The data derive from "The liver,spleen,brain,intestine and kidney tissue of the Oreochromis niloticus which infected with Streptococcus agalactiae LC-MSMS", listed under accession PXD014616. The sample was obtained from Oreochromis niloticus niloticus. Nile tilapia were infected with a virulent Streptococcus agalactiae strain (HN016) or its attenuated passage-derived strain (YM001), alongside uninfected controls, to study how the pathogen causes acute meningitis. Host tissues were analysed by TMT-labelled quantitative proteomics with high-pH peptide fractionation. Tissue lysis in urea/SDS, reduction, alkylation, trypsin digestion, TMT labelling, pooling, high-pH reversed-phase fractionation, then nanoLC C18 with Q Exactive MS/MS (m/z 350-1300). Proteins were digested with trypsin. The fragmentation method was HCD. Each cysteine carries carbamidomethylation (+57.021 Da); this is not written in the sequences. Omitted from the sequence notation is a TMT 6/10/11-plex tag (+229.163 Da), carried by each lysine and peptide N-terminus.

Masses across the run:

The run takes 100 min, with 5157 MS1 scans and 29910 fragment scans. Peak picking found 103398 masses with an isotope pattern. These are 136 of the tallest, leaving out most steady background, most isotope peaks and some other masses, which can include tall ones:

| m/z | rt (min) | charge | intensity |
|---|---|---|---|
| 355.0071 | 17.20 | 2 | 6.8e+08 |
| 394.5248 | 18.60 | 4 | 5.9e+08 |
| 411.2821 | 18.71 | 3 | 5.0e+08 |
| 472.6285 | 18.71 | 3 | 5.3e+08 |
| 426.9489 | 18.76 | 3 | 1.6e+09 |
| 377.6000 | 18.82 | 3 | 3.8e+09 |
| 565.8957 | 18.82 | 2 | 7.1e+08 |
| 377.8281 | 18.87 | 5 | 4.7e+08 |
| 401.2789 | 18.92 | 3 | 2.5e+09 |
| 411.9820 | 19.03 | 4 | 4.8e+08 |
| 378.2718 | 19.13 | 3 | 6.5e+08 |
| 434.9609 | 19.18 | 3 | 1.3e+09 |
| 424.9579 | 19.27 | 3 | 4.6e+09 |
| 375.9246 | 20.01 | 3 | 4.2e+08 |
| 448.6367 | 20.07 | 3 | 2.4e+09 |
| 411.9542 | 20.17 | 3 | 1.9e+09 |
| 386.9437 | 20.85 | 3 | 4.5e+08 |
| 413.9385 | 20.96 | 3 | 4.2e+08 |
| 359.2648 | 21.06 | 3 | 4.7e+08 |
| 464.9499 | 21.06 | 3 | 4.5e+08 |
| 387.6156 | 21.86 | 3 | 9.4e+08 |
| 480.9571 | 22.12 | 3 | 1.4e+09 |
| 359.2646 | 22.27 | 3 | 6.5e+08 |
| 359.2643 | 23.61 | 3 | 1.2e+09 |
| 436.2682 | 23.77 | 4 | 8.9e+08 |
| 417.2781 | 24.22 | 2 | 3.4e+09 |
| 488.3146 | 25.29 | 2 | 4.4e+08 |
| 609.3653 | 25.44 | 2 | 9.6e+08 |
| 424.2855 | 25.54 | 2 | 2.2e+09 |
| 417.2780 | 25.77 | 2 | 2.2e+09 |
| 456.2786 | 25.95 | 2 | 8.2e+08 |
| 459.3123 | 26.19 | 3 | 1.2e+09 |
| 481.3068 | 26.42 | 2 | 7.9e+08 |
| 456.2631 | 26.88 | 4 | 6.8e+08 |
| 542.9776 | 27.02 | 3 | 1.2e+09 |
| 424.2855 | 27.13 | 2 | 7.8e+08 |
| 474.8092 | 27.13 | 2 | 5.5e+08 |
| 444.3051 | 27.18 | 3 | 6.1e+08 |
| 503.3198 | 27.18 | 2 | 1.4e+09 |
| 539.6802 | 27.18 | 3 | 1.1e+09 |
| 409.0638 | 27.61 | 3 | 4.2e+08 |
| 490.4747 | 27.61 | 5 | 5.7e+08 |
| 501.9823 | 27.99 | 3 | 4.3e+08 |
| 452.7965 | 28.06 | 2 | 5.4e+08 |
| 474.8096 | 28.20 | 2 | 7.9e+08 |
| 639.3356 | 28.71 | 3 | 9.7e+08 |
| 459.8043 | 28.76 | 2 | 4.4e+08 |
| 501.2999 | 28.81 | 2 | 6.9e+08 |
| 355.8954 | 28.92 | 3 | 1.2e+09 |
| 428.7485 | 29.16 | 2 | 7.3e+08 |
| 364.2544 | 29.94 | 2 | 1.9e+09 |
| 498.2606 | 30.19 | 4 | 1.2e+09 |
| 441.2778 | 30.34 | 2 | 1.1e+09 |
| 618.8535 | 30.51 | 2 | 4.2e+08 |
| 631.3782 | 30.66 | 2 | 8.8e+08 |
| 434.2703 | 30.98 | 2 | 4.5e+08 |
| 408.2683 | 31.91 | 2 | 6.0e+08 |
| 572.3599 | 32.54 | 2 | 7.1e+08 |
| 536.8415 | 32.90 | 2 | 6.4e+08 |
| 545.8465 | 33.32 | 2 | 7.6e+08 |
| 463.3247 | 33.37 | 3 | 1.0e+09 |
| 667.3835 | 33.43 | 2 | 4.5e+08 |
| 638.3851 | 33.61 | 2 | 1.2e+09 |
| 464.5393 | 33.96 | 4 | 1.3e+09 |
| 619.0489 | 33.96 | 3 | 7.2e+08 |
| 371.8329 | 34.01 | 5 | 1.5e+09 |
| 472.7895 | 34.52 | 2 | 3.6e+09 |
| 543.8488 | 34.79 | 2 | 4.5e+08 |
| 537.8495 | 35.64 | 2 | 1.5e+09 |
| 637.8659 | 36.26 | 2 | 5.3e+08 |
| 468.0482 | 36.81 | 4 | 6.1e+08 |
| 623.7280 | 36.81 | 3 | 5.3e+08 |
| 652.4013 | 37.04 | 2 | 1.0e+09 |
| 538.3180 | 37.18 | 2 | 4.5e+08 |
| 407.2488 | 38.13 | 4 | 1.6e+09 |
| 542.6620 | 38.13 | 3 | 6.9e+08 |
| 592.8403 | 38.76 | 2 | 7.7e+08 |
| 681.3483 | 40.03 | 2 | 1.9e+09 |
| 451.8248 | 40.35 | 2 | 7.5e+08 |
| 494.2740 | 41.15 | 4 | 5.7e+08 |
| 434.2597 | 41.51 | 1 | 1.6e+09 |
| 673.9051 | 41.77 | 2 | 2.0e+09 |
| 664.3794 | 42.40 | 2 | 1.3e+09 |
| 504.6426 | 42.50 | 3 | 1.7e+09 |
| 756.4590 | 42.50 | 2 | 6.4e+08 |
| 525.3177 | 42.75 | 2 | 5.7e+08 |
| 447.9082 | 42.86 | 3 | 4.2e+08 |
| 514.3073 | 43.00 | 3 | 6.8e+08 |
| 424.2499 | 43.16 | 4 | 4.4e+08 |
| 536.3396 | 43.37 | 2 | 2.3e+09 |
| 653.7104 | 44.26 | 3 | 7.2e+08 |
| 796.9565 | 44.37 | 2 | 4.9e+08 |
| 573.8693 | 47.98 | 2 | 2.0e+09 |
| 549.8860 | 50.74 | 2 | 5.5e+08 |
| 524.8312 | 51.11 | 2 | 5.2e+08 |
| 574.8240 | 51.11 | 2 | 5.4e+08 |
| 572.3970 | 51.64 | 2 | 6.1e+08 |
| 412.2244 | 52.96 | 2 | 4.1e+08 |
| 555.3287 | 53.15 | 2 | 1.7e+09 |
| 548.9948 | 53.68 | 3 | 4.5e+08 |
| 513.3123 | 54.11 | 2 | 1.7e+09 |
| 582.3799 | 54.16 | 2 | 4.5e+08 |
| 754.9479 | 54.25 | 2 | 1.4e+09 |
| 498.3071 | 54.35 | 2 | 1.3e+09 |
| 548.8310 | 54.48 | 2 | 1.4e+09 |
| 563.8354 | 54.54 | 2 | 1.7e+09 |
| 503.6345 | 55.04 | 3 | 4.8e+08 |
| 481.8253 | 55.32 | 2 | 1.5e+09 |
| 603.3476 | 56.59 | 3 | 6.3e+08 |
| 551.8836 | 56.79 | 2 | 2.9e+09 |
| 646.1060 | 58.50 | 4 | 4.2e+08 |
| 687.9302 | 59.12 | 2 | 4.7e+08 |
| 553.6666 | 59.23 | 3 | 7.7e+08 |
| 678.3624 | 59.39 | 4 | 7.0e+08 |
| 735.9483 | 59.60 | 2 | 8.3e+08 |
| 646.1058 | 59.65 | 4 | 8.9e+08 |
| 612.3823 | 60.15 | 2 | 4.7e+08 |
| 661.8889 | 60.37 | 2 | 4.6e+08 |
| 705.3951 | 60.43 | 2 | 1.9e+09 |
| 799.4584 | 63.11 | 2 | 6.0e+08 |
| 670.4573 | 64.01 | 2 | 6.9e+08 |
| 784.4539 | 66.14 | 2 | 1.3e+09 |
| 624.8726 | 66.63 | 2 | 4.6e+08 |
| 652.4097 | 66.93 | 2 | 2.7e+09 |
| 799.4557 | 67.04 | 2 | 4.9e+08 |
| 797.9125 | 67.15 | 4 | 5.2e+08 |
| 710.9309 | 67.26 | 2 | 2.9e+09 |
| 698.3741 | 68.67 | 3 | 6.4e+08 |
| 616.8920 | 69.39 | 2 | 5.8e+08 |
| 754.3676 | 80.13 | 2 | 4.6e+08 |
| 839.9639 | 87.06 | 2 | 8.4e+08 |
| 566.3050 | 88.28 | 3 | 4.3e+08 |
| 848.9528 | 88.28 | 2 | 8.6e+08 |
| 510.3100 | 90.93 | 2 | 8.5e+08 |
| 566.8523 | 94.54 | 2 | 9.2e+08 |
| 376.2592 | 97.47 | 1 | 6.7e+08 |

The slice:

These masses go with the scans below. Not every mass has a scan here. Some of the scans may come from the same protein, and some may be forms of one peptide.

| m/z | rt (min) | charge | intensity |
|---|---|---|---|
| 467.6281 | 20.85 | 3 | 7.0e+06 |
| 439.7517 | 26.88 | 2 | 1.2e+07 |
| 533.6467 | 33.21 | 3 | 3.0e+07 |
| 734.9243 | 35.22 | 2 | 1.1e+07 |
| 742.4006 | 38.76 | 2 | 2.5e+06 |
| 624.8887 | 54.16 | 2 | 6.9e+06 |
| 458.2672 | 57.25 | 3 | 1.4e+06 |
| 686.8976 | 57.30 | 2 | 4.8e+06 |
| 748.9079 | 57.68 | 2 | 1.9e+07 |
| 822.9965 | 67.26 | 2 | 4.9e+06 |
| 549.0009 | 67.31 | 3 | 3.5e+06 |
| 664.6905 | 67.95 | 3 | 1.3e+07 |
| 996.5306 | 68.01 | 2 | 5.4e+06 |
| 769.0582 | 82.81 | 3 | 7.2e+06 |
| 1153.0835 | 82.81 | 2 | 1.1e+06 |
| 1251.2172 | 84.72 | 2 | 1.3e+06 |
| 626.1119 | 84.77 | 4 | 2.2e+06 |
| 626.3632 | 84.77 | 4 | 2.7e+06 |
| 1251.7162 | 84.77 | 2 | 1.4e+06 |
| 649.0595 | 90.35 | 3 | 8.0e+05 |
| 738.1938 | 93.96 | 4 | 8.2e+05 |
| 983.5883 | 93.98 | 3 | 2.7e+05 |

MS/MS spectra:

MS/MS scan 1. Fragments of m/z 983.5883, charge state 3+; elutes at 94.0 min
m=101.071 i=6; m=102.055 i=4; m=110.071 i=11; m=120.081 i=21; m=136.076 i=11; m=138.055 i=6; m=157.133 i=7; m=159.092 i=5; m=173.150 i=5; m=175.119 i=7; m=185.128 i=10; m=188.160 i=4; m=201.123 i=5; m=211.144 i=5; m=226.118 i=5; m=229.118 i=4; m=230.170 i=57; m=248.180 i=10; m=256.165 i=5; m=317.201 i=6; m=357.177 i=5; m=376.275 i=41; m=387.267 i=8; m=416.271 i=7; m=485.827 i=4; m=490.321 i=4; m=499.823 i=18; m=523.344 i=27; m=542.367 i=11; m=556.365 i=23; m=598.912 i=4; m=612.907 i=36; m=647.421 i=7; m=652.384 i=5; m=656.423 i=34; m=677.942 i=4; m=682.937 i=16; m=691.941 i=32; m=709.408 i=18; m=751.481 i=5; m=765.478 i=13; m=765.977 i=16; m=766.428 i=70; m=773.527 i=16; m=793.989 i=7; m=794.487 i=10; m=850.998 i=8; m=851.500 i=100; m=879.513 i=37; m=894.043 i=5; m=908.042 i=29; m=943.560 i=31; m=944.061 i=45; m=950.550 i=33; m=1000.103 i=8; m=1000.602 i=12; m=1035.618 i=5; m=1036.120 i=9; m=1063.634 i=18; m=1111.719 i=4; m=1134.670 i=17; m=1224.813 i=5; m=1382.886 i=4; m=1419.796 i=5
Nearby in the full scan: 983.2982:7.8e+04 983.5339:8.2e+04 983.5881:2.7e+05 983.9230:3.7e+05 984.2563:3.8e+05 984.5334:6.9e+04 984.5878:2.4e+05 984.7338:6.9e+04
Interpretation: SVKPQILSAFGDIALAIGGEFK [very high]
From: Karyopherin (importin) beta 1 (KPNB1, A0A669CEL7)
Matched peaks:
376.275 y1
523.344 y2
652.384 y3
709.408 y4
766.428 y5
879.513 y6
950.550 y7
1063.634 y8
1134.670 y9
1419.796 y12
317.201 b1
416.271 b2
773.527 b3
387.267 b3++
499.823 b5++
1111.719 b6
556.365 b6++
1224.813 b7
612.907 b7++
656.423 b8++
1382.886 b9
691.941 b9++
765.478 b10++
793.989 b11++
851.500 b12++
908.042 b13++
943.560 b14++
1000.103 b15++
1035.618 b16++
647.421 b8-H2O++
682.937 b9-H2O++
157.133 internal-IA-CO
185.128 internal-IA
201.123 internal-LS
226.118 internal-PQ
229.118 internal-DI
256.165 internal-ALA
357.177 internal-GDIA
101.071 imm Q
102.055 imm E
120.081 imm F
230.170 tag ion
765.977 b10++ 13C
794.487 b11++ 13C
944.061 b14++ 13C
1000.602 b15++ 13C
1036.120 b16++ 13C

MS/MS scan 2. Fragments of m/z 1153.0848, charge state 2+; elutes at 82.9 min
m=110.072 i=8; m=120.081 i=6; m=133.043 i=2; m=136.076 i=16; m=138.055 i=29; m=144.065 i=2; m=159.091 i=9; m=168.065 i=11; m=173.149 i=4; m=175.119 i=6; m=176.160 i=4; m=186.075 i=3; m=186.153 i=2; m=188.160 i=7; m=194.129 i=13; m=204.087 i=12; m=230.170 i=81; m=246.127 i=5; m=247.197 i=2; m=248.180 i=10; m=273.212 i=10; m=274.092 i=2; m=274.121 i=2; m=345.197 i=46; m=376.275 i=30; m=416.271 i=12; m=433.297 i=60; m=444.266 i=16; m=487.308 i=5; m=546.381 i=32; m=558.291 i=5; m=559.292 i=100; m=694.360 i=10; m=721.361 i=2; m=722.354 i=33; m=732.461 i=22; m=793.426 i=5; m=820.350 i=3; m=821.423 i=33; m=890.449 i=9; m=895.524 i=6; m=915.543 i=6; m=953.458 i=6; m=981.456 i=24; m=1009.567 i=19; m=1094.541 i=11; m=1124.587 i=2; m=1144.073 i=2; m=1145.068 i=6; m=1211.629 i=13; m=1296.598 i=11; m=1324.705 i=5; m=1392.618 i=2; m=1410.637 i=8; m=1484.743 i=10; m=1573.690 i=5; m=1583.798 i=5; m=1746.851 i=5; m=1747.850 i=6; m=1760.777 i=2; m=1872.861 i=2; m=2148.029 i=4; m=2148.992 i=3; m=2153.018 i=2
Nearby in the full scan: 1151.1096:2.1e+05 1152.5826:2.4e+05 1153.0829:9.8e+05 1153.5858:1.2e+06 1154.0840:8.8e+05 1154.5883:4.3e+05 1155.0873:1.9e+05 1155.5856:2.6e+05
Interpretation: DVDYVCISDNYWLGK [very high]
From: Cytosolic non-specific dipeptidase (CNDP2, A0A669AXA1)
Matched peaks:
376.275 y1
433.297 y2
546.381 y3
732.461 y4
895.524 y5
1009.567 y6
1124.587 y7
1211.629 y8
1324.705 y9
1484.743 y10
1583.798 y11
345.197 b1
444.266 b2
559.292 b3
722.354 b4
821.423 b5
981.456 b6
1094.541 b7
1296.598 b9
1410.637 b10
1573.690 b11
1872.861 b13
1392.618 b10-H2O
416.271 a2
694.360 a4
793.426 a5
953.458 a6
1144.073 precursor-H2O++
246.127 internal-CI-CO
274.121 internal-CI
133.043 imm C(cam)
136.076 imm Y
159.091 imm W
230.170 tag ion

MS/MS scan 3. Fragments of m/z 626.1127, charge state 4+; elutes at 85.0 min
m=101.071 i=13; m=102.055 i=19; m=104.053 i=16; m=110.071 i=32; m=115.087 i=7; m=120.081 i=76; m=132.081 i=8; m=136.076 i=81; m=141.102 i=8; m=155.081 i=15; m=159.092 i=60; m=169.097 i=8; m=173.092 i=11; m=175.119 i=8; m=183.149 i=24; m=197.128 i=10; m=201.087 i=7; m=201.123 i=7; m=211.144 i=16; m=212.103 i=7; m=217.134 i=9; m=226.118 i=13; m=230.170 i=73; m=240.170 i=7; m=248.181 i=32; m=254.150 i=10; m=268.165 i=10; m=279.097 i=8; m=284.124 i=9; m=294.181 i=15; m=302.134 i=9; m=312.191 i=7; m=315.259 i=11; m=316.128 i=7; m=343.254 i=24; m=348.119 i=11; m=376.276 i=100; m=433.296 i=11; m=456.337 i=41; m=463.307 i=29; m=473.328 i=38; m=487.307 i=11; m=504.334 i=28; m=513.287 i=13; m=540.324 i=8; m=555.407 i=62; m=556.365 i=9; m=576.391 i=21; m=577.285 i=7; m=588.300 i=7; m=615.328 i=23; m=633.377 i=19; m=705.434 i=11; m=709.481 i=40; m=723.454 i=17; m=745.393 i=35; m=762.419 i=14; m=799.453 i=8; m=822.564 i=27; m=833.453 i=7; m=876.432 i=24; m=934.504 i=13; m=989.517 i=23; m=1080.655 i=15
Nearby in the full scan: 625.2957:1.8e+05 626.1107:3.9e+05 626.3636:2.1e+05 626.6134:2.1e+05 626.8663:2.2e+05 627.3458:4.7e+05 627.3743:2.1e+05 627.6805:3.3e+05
Interpretation: ILVPGIYDSVAPLTAEEQK [very high]
From: Cytosolic non-specific dipeptidase (CNDP2, A0A669AXA1)
Matched peaks:
376.276 y1
504.334 y2
633.377 y3
762.419 y4
833.453 y5
934.504 y6
343.254 b1
456.337 b2
555.407 b3
709.481 b5
822.564 b6
487.307 y2-NH3
745.393 y4-NH3
315.259 a1
254.150 internal-VPG
268.165 internal-PGI
284.124 internal-DSV-H2O
294.181 internal-PLT-H2O
302.134 internal-DSV
312.191 internal-PLT
101.071 imm Q
102.055 imm E
136.076 imm Y
230.170 tag ion

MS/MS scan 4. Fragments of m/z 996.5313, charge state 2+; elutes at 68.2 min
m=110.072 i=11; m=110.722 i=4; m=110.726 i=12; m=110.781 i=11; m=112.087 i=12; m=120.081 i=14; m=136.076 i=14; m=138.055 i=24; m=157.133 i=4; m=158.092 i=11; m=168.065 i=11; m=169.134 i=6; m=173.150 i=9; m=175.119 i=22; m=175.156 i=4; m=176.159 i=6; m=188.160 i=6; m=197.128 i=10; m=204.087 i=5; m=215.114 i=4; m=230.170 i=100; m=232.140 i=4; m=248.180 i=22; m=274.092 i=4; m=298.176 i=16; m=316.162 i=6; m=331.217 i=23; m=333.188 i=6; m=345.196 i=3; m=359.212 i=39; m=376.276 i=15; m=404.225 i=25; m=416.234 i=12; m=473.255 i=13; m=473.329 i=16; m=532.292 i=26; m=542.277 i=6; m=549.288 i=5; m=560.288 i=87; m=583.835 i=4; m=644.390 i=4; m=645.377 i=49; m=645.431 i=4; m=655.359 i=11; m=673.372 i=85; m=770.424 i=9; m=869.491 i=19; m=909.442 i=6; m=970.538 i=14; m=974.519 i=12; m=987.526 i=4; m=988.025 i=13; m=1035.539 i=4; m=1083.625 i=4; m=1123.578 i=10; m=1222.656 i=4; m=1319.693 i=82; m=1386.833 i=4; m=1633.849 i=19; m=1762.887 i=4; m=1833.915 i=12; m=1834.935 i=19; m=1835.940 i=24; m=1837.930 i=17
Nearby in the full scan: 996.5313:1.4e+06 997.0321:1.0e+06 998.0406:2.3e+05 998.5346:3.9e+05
Interpretation: EGGSIPVTLTFQEATGR [very high]
From: Cytosolic non-specific dipeptidase (CNDP2, A0A669AXA1)
Matched peaks:
175.119 y1
232.140 y2
333.188 y3
404.225 y4
909.442 y8
1123.578 y10
1319.693 y12
1633.849 y16
359.212 b1
416.234 b2
473.255 b3
560.288 b4
673.372 b5
770.424 b6
869.491 b7
970.538 b8
1083.625 b9
158.092 y1-NH3
215.114 y2-NH3
316.162 y3-NH3
542.277 b4-H2O
655.359 b5-H2O
331.217 a1
532.292 a4
645.377 a5
987.526 precursor-H2O++
988.025 precursor-NH3++
169.134 internal-PV-CO
197.128 internal-PV
298.176 internal-SIP
112.087 imm R-NH3
120.081 imm F
230.170 tag ion

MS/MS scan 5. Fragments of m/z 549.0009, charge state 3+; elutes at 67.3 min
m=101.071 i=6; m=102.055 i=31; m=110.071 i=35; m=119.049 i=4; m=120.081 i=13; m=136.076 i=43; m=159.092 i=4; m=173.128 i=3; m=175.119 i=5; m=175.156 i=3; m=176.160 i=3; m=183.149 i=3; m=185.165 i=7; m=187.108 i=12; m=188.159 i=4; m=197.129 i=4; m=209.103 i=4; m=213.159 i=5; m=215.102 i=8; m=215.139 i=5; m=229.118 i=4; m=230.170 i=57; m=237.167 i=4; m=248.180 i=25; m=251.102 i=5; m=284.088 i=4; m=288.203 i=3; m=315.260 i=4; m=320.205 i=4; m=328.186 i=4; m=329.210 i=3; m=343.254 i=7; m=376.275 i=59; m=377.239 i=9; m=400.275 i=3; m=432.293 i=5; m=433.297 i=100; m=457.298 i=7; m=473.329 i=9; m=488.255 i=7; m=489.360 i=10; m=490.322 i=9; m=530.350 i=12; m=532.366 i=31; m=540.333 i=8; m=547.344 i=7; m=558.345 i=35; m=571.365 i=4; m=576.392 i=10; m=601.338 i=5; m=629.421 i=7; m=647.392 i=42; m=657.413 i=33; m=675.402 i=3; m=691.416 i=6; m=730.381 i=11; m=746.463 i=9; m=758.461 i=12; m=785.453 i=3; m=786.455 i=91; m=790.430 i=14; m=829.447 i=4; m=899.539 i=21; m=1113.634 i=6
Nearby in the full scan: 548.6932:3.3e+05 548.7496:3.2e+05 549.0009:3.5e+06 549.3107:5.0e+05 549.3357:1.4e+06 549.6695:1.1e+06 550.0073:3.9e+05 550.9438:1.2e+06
Interpretation: LGGTVELVDVGK [very high]
From: Cytosolic non-specific dipeptidase (CNDP2, A0A669AXA1)
Matched peaks:
376.275 y1
433.297 y2
532.366 y3
647.392 y4
746.463 y5
343.254 b1
400.275 b2
457.298 b3
558.345 b4
657.413 b5
786.455 b6
899.539 b7
1113.634 b9
540.333 b4-H2O
315.260 a1
629.421 a5
758.461 a6
185.165 internal-LV-CO
187.108 internal-VD-CO
213.159 internal-LV
215.102 internal-VD
229.118 internal-VE
328.186 internal-LVD
102.055 imm E
230.170 tag ion
Probable second peptide in the scan: EELEVVLQHAASQGPK, charge 4, m/z 549.06; its peaks: y2 473.329, b2 488.255, y3 530.350, b3 601.338, b4 730.381, b5 829.447

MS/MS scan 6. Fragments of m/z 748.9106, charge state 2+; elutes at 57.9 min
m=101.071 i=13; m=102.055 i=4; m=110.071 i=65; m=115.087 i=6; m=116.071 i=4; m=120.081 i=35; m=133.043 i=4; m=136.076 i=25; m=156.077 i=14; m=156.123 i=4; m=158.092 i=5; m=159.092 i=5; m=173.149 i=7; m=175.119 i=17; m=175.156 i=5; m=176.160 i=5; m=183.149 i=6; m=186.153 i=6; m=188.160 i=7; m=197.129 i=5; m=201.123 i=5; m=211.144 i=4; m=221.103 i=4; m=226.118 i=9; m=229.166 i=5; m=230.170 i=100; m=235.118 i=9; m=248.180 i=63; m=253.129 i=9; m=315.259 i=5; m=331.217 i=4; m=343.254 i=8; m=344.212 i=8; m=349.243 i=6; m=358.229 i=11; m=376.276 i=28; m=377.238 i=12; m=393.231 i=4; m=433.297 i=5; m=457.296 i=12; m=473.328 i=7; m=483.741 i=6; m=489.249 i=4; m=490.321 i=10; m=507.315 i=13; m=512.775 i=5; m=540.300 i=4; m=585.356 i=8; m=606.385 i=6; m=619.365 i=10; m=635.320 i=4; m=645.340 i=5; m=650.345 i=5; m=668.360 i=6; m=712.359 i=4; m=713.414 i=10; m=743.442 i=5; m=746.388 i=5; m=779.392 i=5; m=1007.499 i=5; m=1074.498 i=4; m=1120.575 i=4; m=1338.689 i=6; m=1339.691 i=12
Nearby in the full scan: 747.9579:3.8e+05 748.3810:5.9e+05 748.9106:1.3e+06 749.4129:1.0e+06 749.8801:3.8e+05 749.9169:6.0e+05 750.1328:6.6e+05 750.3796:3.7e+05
Interpretation: FLEVECGGK [very high]
From: Cytosolic non-specific dipeptidase (CNDP2, A0A669AXA1)
Matched peaks:
376.276 y1
433.297 y2
650.345 y4
779.392 y5
1120.575 y8
377.238 b1
490.321 b2
619.365 b3
1007.499 b6
349.243 a1
102.055 imm E
120.081 imm F
133.043 imm C(cam)
230.170 tag ion

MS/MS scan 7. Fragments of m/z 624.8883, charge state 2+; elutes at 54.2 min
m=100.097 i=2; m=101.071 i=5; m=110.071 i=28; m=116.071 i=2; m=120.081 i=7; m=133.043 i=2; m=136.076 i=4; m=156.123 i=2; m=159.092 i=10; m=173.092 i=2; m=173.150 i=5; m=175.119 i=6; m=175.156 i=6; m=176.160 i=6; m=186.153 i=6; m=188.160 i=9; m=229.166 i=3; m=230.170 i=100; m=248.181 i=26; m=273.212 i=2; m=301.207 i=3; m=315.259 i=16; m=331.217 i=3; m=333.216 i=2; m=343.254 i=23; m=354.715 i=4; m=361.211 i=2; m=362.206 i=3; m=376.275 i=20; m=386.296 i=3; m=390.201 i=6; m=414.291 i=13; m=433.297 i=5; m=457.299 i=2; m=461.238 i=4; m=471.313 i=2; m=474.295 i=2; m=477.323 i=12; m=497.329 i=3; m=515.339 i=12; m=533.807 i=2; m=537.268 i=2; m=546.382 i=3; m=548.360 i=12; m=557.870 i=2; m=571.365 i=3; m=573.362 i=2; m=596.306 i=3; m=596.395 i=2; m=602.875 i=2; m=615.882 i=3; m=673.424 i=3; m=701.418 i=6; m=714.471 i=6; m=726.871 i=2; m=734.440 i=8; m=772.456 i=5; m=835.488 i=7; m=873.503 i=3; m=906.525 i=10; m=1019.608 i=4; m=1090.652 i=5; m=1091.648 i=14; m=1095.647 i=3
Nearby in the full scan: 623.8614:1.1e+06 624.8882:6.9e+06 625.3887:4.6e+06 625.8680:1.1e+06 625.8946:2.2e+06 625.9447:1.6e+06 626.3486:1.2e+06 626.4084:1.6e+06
Interpretation: LATWATK [very high]
From: Karyopherin (importin) beta 1 (KPNB1, A0A669CEL7)
Matched peaks:
376.275 y1
477.323 y2
548.360 y3
734.440 y4
835.488 y5
906.525 y6
343.254 b1
414.291 b2
515.339 b3
701.418 b4
772.456 b5
873.503 b6
497.329 b3-H2O
315.259 a1
386.296 a2
673.424 a4
615.882 precursor-H2O++
159.092 imm W
230.170 tag ion

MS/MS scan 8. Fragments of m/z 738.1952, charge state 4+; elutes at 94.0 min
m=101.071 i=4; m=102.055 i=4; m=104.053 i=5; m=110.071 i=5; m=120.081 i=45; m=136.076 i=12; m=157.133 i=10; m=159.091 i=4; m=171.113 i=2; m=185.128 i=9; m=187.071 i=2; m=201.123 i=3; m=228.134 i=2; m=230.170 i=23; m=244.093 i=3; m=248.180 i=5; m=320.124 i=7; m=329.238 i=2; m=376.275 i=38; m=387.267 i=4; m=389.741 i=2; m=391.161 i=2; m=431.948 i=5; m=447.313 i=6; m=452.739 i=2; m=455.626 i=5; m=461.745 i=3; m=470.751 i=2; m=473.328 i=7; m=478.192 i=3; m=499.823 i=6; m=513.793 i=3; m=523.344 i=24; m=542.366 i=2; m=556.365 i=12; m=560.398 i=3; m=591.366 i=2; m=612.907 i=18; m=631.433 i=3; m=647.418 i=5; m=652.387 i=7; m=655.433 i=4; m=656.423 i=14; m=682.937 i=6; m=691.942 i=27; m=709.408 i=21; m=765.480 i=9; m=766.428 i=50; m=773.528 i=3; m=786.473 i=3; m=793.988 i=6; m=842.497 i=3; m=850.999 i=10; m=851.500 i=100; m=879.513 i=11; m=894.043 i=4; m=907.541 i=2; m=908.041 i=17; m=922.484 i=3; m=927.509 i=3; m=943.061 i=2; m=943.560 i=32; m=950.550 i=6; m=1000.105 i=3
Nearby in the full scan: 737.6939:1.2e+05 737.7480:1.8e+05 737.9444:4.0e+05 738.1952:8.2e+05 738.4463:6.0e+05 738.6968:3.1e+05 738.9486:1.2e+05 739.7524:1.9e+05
Interpretation: SVKPQILSAFGDIALAIGGEFK isolated at M+1 [very high]
From: Karyopherin (importin) beta 1 (KPNB1, A0A669CEL7)
Matched peaks:
376.275 y1
523.344 y2
652.387 y3
709.408 y4
766.428 y5
879.513 y6
950.550 y7
773.528 b3
387.267 b3++
499.823 b5++
556.365 b6++
612.907 b7++
656.423 b8++
691.942 b9++
765.480 b10++
793.988 b11++
851.500 b12++
908.041 b13++
943.560 b14++
1000.105 b15++
647.418 b8-H2O++
682.937 b9-H2O++
842.497 b12-H2O++
157.133 internal-IA-CO
171.113 internal-IG
185.128 internal-IA
187.071 internal-GE
201.123 internal-LS
228.134 internal-IGG
244.093 internal-GGE
320.124 internal-FGD
391.161 internal-AFGD
101.071 imm Q
102.055 imm E
120.081 imm F
230.170 tag ion

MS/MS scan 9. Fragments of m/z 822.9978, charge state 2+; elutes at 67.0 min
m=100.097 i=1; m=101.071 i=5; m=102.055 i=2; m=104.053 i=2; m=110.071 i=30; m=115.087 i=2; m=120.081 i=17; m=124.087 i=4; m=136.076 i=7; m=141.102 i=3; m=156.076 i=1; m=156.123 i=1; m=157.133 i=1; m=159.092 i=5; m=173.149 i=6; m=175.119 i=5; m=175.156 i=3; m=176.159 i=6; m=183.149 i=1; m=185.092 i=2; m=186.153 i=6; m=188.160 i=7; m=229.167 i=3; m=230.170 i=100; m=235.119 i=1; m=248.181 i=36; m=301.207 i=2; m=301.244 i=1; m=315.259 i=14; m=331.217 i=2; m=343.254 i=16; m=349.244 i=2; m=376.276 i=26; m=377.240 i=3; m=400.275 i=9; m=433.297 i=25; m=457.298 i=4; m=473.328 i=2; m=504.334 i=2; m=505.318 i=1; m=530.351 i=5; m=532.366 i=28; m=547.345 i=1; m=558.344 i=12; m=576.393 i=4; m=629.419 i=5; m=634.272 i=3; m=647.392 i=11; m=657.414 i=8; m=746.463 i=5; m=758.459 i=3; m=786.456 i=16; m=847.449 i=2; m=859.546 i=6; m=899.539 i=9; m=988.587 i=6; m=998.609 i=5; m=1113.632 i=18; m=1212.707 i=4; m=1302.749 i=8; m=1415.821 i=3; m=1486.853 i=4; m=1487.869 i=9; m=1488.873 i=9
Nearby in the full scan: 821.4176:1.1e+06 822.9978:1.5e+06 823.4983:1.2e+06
Same neutral mass as scan 5, at another charge and at about the same time. Recurring here: that scan's b6, b7, b9, y1, y2, y3, y4 and y5.
Interpretation: LGGTVELVDVGK [very high]
From: Cytosolic non-specific dipeptidase (CNDP2, A0A669AXA1)
Matched peaks:
376.276 y1
433.297 y2
532.366 y3
647.392 y4
746.463 y5
859.546 y6
988.587 y7
1302.749 y11
343.254 b1
400.275 b2
457.298 b3
558.344 b4
657.414 b5
786.456 b6
899.539 b7
998.609 b8
1113.632 b9
1212.707 b10
315.259 a1
530.351 a4
629.419 a5
758.459 a6
102.055 imm E
230.170 tag ion

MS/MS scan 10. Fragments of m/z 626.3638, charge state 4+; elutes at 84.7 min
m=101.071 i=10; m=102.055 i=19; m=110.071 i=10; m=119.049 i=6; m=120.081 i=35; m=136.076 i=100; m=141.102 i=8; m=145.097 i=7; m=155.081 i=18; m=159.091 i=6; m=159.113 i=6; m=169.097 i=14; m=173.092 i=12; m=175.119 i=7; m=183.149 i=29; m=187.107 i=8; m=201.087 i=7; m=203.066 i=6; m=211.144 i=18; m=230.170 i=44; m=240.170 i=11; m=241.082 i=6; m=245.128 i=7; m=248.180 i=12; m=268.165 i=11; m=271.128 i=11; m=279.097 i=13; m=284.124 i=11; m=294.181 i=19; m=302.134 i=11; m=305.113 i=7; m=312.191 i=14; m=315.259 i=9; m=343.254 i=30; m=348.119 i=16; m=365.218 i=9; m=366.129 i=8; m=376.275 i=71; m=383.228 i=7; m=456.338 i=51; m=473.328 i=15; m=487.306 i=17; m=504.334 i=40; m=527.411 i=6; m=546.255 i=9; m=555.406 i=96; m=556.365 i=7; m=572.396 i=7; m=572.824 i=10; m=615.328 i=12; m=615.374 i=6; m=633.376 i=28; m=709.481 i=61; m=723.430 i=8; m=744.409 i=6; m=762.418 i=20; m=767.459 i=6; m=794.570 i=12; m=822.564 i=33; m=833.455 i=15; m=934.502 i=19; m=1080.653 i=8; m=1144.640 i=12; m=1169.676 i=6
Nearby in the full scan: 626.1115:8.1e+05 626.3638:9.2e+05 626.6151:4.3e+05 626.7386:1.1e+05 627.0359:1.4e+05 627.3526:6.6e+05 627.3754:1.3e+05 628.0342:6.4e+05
Interpretation: ILVPGIYDSVAPLTAEEQK isolated at M+1 [very high]
From: Cytosolic non-specific dipeptidase (CNDP2, A0A669AXA1)
Matched peaks:
376.275 y1
504.334 y2
633.376 y3
762.418 y4
833.455 y5
934.502 y6
1144.640 y8
572.824 y8++
343.254 b1
456.338 b2
555.406 b3
709.481 b5
822.564 b6
487.306 y2-NH3
744.409 y4-H2O
1169.676 b9-H2O
315.259 a1
527.411 a3
794.570 a6
141.102 internal-AP-CO
145.097 internal-TA-CO
155.081 internal-PG
159.113 internal-SV-CO
169.097 internal-AP
173.092 internal-TA
183.149 internal-PL-CO
187.107 internal-SV
201.087 internal-AE
203.066 internal-DS
211.144 internal-PL
268.165 internal-PGI
279.097 internal-YD
284.124 internal-DSV-H2O
294.181 internal-PLT-H2O
302.134 internal-DSV
312.191 internal-PLT
348.119 internal-YDS-H2O
366.129 internal-YDS
383.228 internal-APLT
546.255 internal-PGIYD
101.071 imm Q
102.055 imm E
136.076 imm Y
230.170 tag ion

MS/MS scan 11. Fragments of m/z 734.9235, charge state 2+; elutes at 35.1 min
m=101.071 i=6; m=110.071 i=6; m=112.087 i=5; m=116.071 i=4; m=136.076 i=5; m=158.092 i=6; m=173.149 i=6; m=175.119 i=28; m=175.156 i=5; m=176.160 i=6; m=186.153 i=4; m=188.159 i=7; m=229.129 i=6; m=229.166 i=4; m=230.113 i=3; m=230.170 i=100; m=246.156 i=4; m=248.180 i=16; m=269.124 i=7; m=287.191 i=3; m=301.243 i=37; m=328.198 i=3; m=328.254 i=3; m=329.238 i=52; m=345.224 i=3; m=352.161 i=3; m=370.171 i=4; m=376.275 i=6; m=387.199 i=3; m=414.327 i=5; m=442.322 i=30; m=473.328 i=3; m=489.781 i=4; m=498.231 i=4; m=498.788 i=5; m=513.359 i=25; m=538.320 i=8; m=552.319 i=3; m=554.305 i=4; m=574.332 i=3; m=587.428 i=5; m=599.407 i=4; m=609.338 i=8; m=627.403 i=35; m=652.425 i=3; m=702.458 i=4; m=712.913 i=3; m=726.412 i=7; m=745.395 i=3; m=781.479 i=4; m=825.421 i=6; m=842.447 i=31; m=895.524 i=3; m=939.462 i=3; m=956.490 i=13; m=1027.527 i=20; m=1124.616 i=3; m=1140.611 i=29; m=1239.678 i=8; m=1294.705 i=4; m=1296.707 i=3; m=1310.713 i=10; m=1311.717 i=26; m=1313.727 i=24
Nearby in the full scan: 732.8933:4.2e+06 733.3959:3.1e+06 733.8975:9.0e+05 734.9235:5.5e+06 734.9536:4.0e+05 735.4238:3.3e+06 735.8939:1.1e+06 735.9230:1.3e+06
Interpretation: VLANPGNTQVAR [very high]
From: Karyopherin (importin) beta 1 (KPNB1, A0A669CEL7)
Matched peaks:
175.119 y1
246.156 y2
345.224 y3
574.332 y5
745.395 y7
842.447 y8
956.490 y9
1027.527 y10
1140.611 y11
329.238 b1
442.322 b2
513.359 b3
627.403 b4
781.479 b6
895.524 b7
1124.616 b9
158.092 y1-NH3
229.129 y2-NH3
328.198 y3-NH3
825.421 y8-NH3
939.462 y9-NH3
301.243 a1
414.327 a2
599.407 a4
726.412 precursor-NH3++
230.113 internal-TQ
269.124 internal-NPG
370.171 internal-PGNT
498.231 internal-PGNTQ
101.071 imm Q
112.087 imm R-NH3
230.170 tag ion

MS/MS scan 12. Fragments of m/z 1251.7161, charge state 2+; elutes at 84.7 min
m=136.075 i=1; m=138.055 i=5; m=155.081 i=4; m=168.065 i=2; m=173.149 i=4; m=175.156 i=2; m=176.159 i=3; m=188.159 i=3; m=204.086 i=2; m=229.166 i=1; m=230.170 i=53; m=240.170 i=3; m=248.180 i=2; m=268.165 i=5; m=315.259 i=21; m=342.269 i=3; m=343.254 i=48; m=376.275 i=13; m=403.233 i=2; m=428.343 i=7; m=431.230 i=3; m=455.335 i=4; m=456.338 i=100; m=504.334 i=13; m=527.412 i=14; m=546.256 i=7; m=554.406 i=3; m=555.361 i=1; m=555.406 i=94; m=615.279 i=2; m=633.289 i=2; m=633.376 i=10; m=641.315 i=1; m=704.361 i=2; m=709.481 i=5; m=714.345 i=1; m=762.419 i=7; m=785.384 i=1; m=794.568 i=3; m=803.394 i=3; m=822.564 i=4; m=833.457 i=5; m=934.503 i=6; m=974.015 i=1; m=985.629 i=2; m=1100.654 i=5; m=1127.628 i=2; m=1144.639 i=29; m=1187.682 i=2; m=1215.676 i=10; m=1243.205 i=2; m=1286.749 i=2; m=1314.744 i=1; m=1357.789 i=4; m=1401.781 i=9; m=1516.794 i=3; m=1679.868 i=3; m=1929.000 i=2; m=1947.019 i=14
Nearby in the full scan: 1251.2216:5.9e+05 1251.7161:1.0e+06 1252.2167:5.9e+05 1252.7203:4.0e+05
Interpretation: ILVPGIYDSVAPLTAEEQK isolated at M+1 [very high]
From: Cytosolic non-specific dipeptidase (CNDP2, A0A669AXA1)
Matched peaks:
376.275 y1
504.334 y2
633.376 y3
762.419 y4
833.457 y5
934.503 y6
1144.639 y8
1215.676 y9
1314.744 y10
1401.781 y11
1516.794 y12
1679.868 y13
1947.019 y16
974.015 y16++
343.254 b1
456.338 b2
555.406 b3
709.481 b5
822.564 b6
985.629 b7
1100.654 b8
1187.682 b9
1286.749 b10
1357.789 b11
1929.000 y16-H2O
315.259 a1
428.343 a2
527.412 a3
794.568 a6
155.081 internal-PG
268.165 internal-PGI
431.230 internal-PGIY
546.256 internal-PGIYD
633.289 internal-PGIYDS
641.315 internal-PLTAEE
136.075 imm Y
230.170 tag ion

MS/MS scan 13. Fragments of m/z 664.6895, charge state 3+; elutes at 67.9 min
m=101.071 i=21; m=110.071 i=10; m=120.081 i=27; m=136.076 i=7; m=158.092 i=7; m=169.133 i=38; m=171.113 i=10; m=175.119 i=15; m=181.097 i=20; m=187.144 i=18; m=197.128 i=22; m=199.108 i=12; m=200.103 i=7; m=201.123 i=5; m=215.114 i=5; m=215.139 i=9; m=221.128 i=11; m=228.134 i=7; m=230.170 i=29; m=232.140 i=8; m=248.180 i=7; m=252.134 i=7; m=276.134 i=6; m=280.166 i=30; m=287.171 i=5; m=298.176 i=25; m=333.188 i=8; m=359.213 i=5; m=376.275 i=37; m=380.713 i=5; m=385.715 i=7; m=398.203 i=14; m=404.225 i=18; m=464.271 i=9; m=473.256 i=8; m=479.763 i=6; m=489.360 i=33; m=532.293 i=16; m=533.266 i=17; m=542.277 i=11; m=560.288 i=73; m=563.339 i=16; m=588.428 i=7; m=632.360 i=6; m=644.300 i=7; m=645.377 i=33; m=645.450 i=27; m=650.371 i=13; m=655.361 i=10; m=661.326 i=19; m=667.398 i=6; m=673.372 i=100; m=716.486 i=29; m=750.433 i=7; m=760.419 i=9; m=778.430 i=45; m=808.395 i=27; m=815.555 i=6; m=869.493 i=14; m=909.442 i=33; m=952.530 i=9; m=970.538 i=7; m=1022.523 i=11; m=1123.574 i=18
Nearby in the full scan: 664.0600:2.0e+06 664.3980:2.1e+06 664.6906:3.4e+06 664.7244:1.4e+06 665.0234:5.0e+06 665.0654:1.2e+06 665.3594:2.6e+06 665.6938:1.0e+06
The same neutral mass as scan 4, at another charge and at about the same time. Shared peaks include that scan's b7, b8, y1, y2, y3, y4, y8 and y10.
Interpretation: EGGSIPVTLTFQEATGR [very high]
From: Cytosolic non-specific dipeptidase (CNDP2, A0A669AXA1)
Matched peaks:
175.119 y1
232.140 y2
333.188 y3
404.225 y4
533.266 y5
661.326 y6
808.395 y7
909.442 y8
1022.523 y9
1123.574 y10
359.213 b1
473.256 b3
560.288 b4
673.372 b5
869.493 b7
970.538 b8
158.092 y1-NH3
215.114 y2-NH3
644.300 y6-NH3
542.277 b4-H2O
655.361 b5-H2O
952.530 b8-H2O
532.293 a4
645.377 a5
169.133 internal-PV-CO
187.144 internal-TL-CO
197.128 internal-PV
201.123 internal-SI
215.139 internal-TL
276.134 internal-FQ
280.166 internal-SIP-H2O
298.176 internal-SIP
101.071 imm Q
120.081 imm F
230.170 tag ion
Probable second peptide in the scan: FSVSQPTAQVAGVLK, charge 3, m/z 664.06; its peaks: y1 376.275, b2 464.271, y2 489.360, b3 563.339, y3 588.428, y4 645.450, b4 650.371, y5 716.486, b5 778.430, y6 815.555

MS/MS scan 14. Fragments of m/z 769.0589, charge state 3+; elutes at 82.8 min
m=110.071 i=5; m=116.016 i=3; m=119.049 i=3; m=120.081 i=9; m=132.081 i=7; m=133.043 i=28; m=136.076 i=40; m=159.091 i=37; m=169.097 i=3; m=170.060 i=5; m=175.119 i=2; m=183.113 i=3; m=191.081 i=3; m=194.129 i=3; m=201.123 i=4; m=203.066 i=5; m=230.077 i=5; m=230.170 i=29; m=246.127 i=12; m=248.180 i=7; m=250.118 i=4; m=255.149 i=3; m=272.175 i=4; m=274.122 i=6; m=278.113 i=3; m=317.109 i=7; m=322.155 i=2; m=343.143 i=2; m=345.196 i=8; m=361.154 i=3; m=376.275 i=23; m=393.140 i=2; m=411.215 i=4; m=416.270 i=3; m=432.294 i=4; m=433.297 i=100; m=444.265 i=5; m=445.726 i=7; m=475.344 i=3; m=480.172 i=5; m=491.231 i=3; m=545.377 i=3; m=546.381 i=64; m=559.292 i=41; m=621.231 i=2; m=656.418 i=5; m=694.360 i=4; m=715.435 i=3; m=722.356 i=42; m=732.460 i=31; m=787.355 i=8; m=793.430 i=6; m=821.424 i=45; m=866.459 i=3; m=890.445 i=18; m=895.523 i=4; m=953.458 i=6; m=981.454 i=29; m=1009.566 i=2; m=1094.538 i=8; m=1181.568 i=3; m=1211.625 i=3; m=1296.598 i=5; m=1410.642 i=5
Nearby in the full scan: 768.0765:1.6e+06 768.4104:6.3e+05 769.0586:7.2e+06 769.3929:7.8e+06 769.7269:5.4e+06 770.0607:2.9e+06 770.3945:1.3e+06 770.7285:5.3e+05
The same neutral mass as scan 2, in a different charge state and at about the same time. Shared peaks include scan 2's b10, y1, y2, y3, y4, y5, y6 and y8.
Interpretation: DVDYVCISDNYWLGK [very high]
From: Cytosolic non-specific dipeptidase (CNDP2, A0A669AXA1)
Matched peaks:
376.275 y1
433.297 y2
546.381 y3
732.460 y4
895.523 y5
1009.566 y6
1211.625 y8
345.196 b1
444.265 b2
559.292 b3
722.356 b4
821.424 b5
981.454 b6
1094.538 b7
1181.568 b8
1296.598 b9
1410.642 b10
715.435 y4-NH3
416.270 a2
694.360 a4
793.430 a5
953.458 a6
183.113 internal-IS-H2O
201.123 internal-IS
203.066 internal-SD
230.077 internal-DN
246.127 internal-CI-CO
250.118 internal-NY-CO
274.122 internal-CI
278.113 internal-NY
317.109 internal-SDN
343.143 internal-CIS-H2O
361.154 internal-CIS
393.140 internal-DNY
480.172 internal-SDNY
133.043 imm C(cam)
136.076 imm Y
159.091 imm W
230.170 tag ion

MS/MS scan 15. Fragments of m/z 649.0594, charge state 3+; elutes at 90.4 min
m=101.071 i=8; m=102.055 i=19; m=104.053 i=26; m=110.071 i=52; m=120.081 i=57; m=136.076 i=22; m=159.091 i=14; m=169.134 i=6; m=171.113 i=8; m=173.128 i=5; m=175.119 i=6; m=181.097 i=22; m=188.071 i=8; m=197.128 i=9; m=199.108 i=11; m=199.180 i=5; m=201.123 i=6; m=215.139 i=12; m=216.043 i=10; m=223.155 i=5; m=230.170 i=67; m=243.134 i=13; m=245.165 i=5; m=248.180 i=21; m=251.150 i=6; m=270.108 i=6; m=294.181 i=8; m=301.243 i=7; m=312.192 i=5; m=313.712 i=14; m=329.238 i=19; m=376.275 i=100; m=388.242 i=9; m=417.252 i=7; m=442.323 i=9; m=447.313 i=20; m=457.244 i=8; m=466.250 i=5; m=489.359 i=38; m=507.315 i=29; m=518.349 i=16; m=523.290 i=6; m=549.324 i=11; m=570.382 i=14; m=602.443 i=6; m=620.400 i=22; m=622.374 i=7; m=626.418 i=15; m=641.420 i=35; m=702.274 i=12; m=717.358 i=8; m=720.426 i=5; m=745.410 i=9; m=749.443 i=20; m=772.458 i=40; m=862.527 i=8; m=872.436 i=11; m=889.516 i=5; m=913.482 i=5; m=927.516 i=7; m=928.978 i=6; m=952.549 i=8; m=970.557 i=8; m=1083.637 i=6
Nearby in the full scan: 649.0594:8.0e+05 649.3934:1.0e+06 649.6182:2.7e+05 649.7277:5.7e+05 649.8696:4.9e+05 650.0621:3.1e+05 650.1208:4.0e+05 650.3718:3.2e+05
Interpretation: VIQAMPTLIELMK [very high]
From: Karyopherin (importin) beta 1 (KPNB1, A0A669CEL7)
Matched peaks:
376.275 y1
507.315 y2
620.400 y3
749.443 y4
862.527 y5
329.238 b1
442.323 b2
570.382 b3
641.420 b4
772.458 b5
970.557 b7
1083.637 b8
952.549 b7-H2O
301.243 a1
294.181 internal-PTL-H2O
312.192 internal-PTL
101.071 imm Q
102.055 imm E
104.053 imm M
230.170 tag ion

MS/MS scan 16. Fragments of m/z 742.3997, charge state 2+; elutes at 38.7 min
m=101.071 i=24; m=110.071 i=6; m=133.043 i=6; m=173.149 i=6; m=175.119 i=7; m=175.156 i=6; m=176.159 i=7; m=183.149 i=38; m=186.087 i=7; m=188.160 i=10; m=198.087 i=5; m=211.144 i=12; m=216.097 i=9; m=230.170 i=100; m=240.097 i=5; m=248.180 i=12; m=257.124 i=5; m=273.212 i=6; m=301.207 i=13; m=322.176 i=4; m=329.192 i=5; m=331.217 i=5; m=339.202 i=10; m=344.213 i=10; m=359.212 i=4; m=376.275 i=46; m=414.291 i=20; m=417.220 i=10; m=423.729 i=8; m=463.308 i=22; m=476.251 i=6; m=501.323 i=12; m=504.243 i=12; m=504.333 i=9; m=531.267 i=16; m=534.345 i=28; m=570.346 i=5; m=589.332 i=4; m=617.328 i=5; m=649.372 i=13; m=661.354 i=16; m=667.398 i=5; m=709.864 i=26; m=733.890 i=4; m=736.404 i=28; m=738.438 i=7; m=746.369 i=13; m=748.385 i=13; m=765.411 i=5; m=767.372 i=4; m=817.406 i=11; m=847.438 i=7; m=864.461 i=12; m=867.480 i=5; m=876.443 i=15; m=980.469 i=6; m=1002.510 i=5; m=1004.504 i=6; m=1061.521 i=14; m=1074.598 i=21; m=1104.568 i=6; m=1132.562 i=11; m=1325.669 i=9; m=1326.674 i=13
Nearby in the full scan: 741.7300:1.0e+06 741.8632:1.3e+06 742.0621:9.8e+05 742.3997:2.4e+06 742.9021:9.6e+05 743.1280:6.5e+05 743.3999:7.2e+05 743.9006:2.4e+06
Interpretation: NCIEAYQK [very high]
From: Cytosolic non-specific dipeptidase (CNDP2, A0A669AXA1)
Matched peaks:
376.275 y1
504.333 y2
667.398 y3
738.438 y4
867.480 y5
344.213 b1
504.243 b2
617.328 b3
746.369 b4
817.406 b5
980.469 b6
476.251 a2
589.332 a3
733.890 precursor-NH3++
101.071 imm Q
133.043 imm C(cam)
230.170 tag ion

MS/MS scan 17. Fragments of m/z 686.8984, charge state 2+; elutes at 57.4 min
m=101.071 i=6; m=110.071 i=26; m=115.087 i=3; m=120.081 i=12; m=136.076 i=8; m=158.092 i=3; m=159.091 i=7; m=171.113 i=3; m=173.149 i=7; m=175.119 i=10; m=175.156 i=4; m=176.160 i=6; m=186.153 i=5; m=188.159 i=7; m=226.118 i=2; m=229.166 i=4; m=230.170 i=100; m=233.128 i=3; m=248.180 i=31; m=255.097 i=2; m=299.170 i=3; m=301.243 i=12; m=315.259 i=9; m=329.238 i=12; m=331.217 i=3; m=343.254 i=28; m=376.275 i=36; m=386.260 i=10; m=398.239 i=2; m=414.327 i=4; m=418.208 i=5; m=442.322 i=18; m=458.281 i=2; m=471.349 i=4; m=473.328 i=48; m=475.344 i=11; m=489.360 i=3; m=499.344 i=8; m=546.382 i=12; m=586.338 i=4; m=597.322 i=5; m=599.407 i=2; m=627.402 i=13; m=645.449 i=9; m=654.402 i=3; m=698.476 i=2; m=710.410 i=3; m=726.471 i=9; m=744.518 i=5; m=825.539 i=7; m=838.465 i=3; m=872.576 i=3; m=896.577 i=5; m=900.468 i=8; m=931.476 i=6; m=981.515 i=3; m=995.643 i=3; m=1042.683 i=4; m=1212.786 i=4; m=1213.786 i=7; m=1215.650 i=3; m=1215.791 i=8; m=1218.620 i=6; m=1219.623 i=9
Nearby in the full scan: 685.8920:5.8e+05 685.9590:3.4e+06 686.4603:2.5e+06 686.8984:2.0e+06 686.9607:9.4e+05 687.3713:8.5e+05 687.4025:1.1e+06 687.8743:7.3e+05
Interpretation: LVPDMDPK [high]
From: Cytosolic non-specific dipeptidase (CNDP2, A0A669AXA1)
Matched peaks:
376.275 y1
473.328 y2
931.476 y6
343.254 b1
442.322 b2
654.402 b4
900.468 b6
315.259 a1
414.327 a2
230.170 tag ion

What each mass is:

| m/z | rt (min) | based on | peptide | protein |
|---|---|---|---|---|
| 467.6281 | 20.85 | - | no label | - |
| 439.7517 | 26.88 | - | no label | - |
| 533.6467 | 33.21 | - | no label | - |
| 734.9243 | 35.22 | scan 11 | VLANPGNTQVAR | KPNB1 |
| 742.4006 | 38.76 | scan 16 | NCIEAYQK | CNDP2 |
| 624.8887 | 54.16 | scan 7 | LATWATK | KPNB1 |
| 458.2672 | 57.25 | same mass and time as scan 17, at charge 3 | LVPDMDPK | CNDP2 |
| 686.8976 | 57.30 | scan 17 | LVPDMDPK | CNDP2 |
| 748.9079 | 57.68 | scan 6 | FLEVECGGK | CNDP2 |
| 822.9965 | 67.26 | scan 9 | LGGTVELVDVGK | CNDP2 |
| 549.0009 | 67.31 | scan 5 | LGGTVELVDVGK | CNDP2 |
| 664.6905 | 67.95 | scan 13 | EGGSIPVTLTFQEATGR | CNDP2 |
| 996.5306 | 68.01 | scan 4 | EGGSIPVTLTFQEATGR | CNDP2 |
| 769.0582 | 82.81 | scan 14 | DVDYVCISDNYWLGK | CNDP2 |
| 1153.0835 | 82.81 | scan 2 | DVDYVCISDNYWLGK | CNDP2 |
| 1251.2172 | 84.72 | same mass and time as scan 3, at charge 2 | ILVPGIYDSVAPLTAEEQK | CNDP2 |
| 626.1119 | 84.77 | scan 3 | ILVPGIYDSVAPLTAEEQK | CNDP2 |
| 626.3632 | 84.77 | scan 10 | ILVPGIYDSVAPLTAEEQK isolated at M+1 | CNDP2 |
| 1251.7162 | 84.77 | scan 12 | ILVPGIYDSVAPLTAEEQK isolated at M+1 | CNDP2 |
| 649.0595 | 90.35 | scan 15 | VIQAMPTLIELMK | KPNB1 |
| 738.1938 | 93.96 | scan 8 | SVKPQILSAFGDIALAIGGEFK isolated at M+1 | KPNB1 |
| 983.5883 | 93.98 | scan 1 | SVKPQILSAFGDIALAIGGEFK | KPNB1 |

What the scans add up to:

- Scans 1, 7, 8, 11 and 15: 4 peptides of Karyopherin (importin) beta 1 (KPNB1, A0A669CEL7). These scans cover residues 65-76, 428-440, 730-751 and 883-889 of its 899 residues.
- Scans 2, 3, 4, 5, 6, 9, 10, 12, 13, 14, 16 and 17: 7 peptides of Cytosolic non-specific dipeptidase (CNDP2, A0A669AXA1). These scans cover residues 66-77, 153-160, 198-212, 228-236, 268-286, 355-362 and 425-441 of its 485 residues.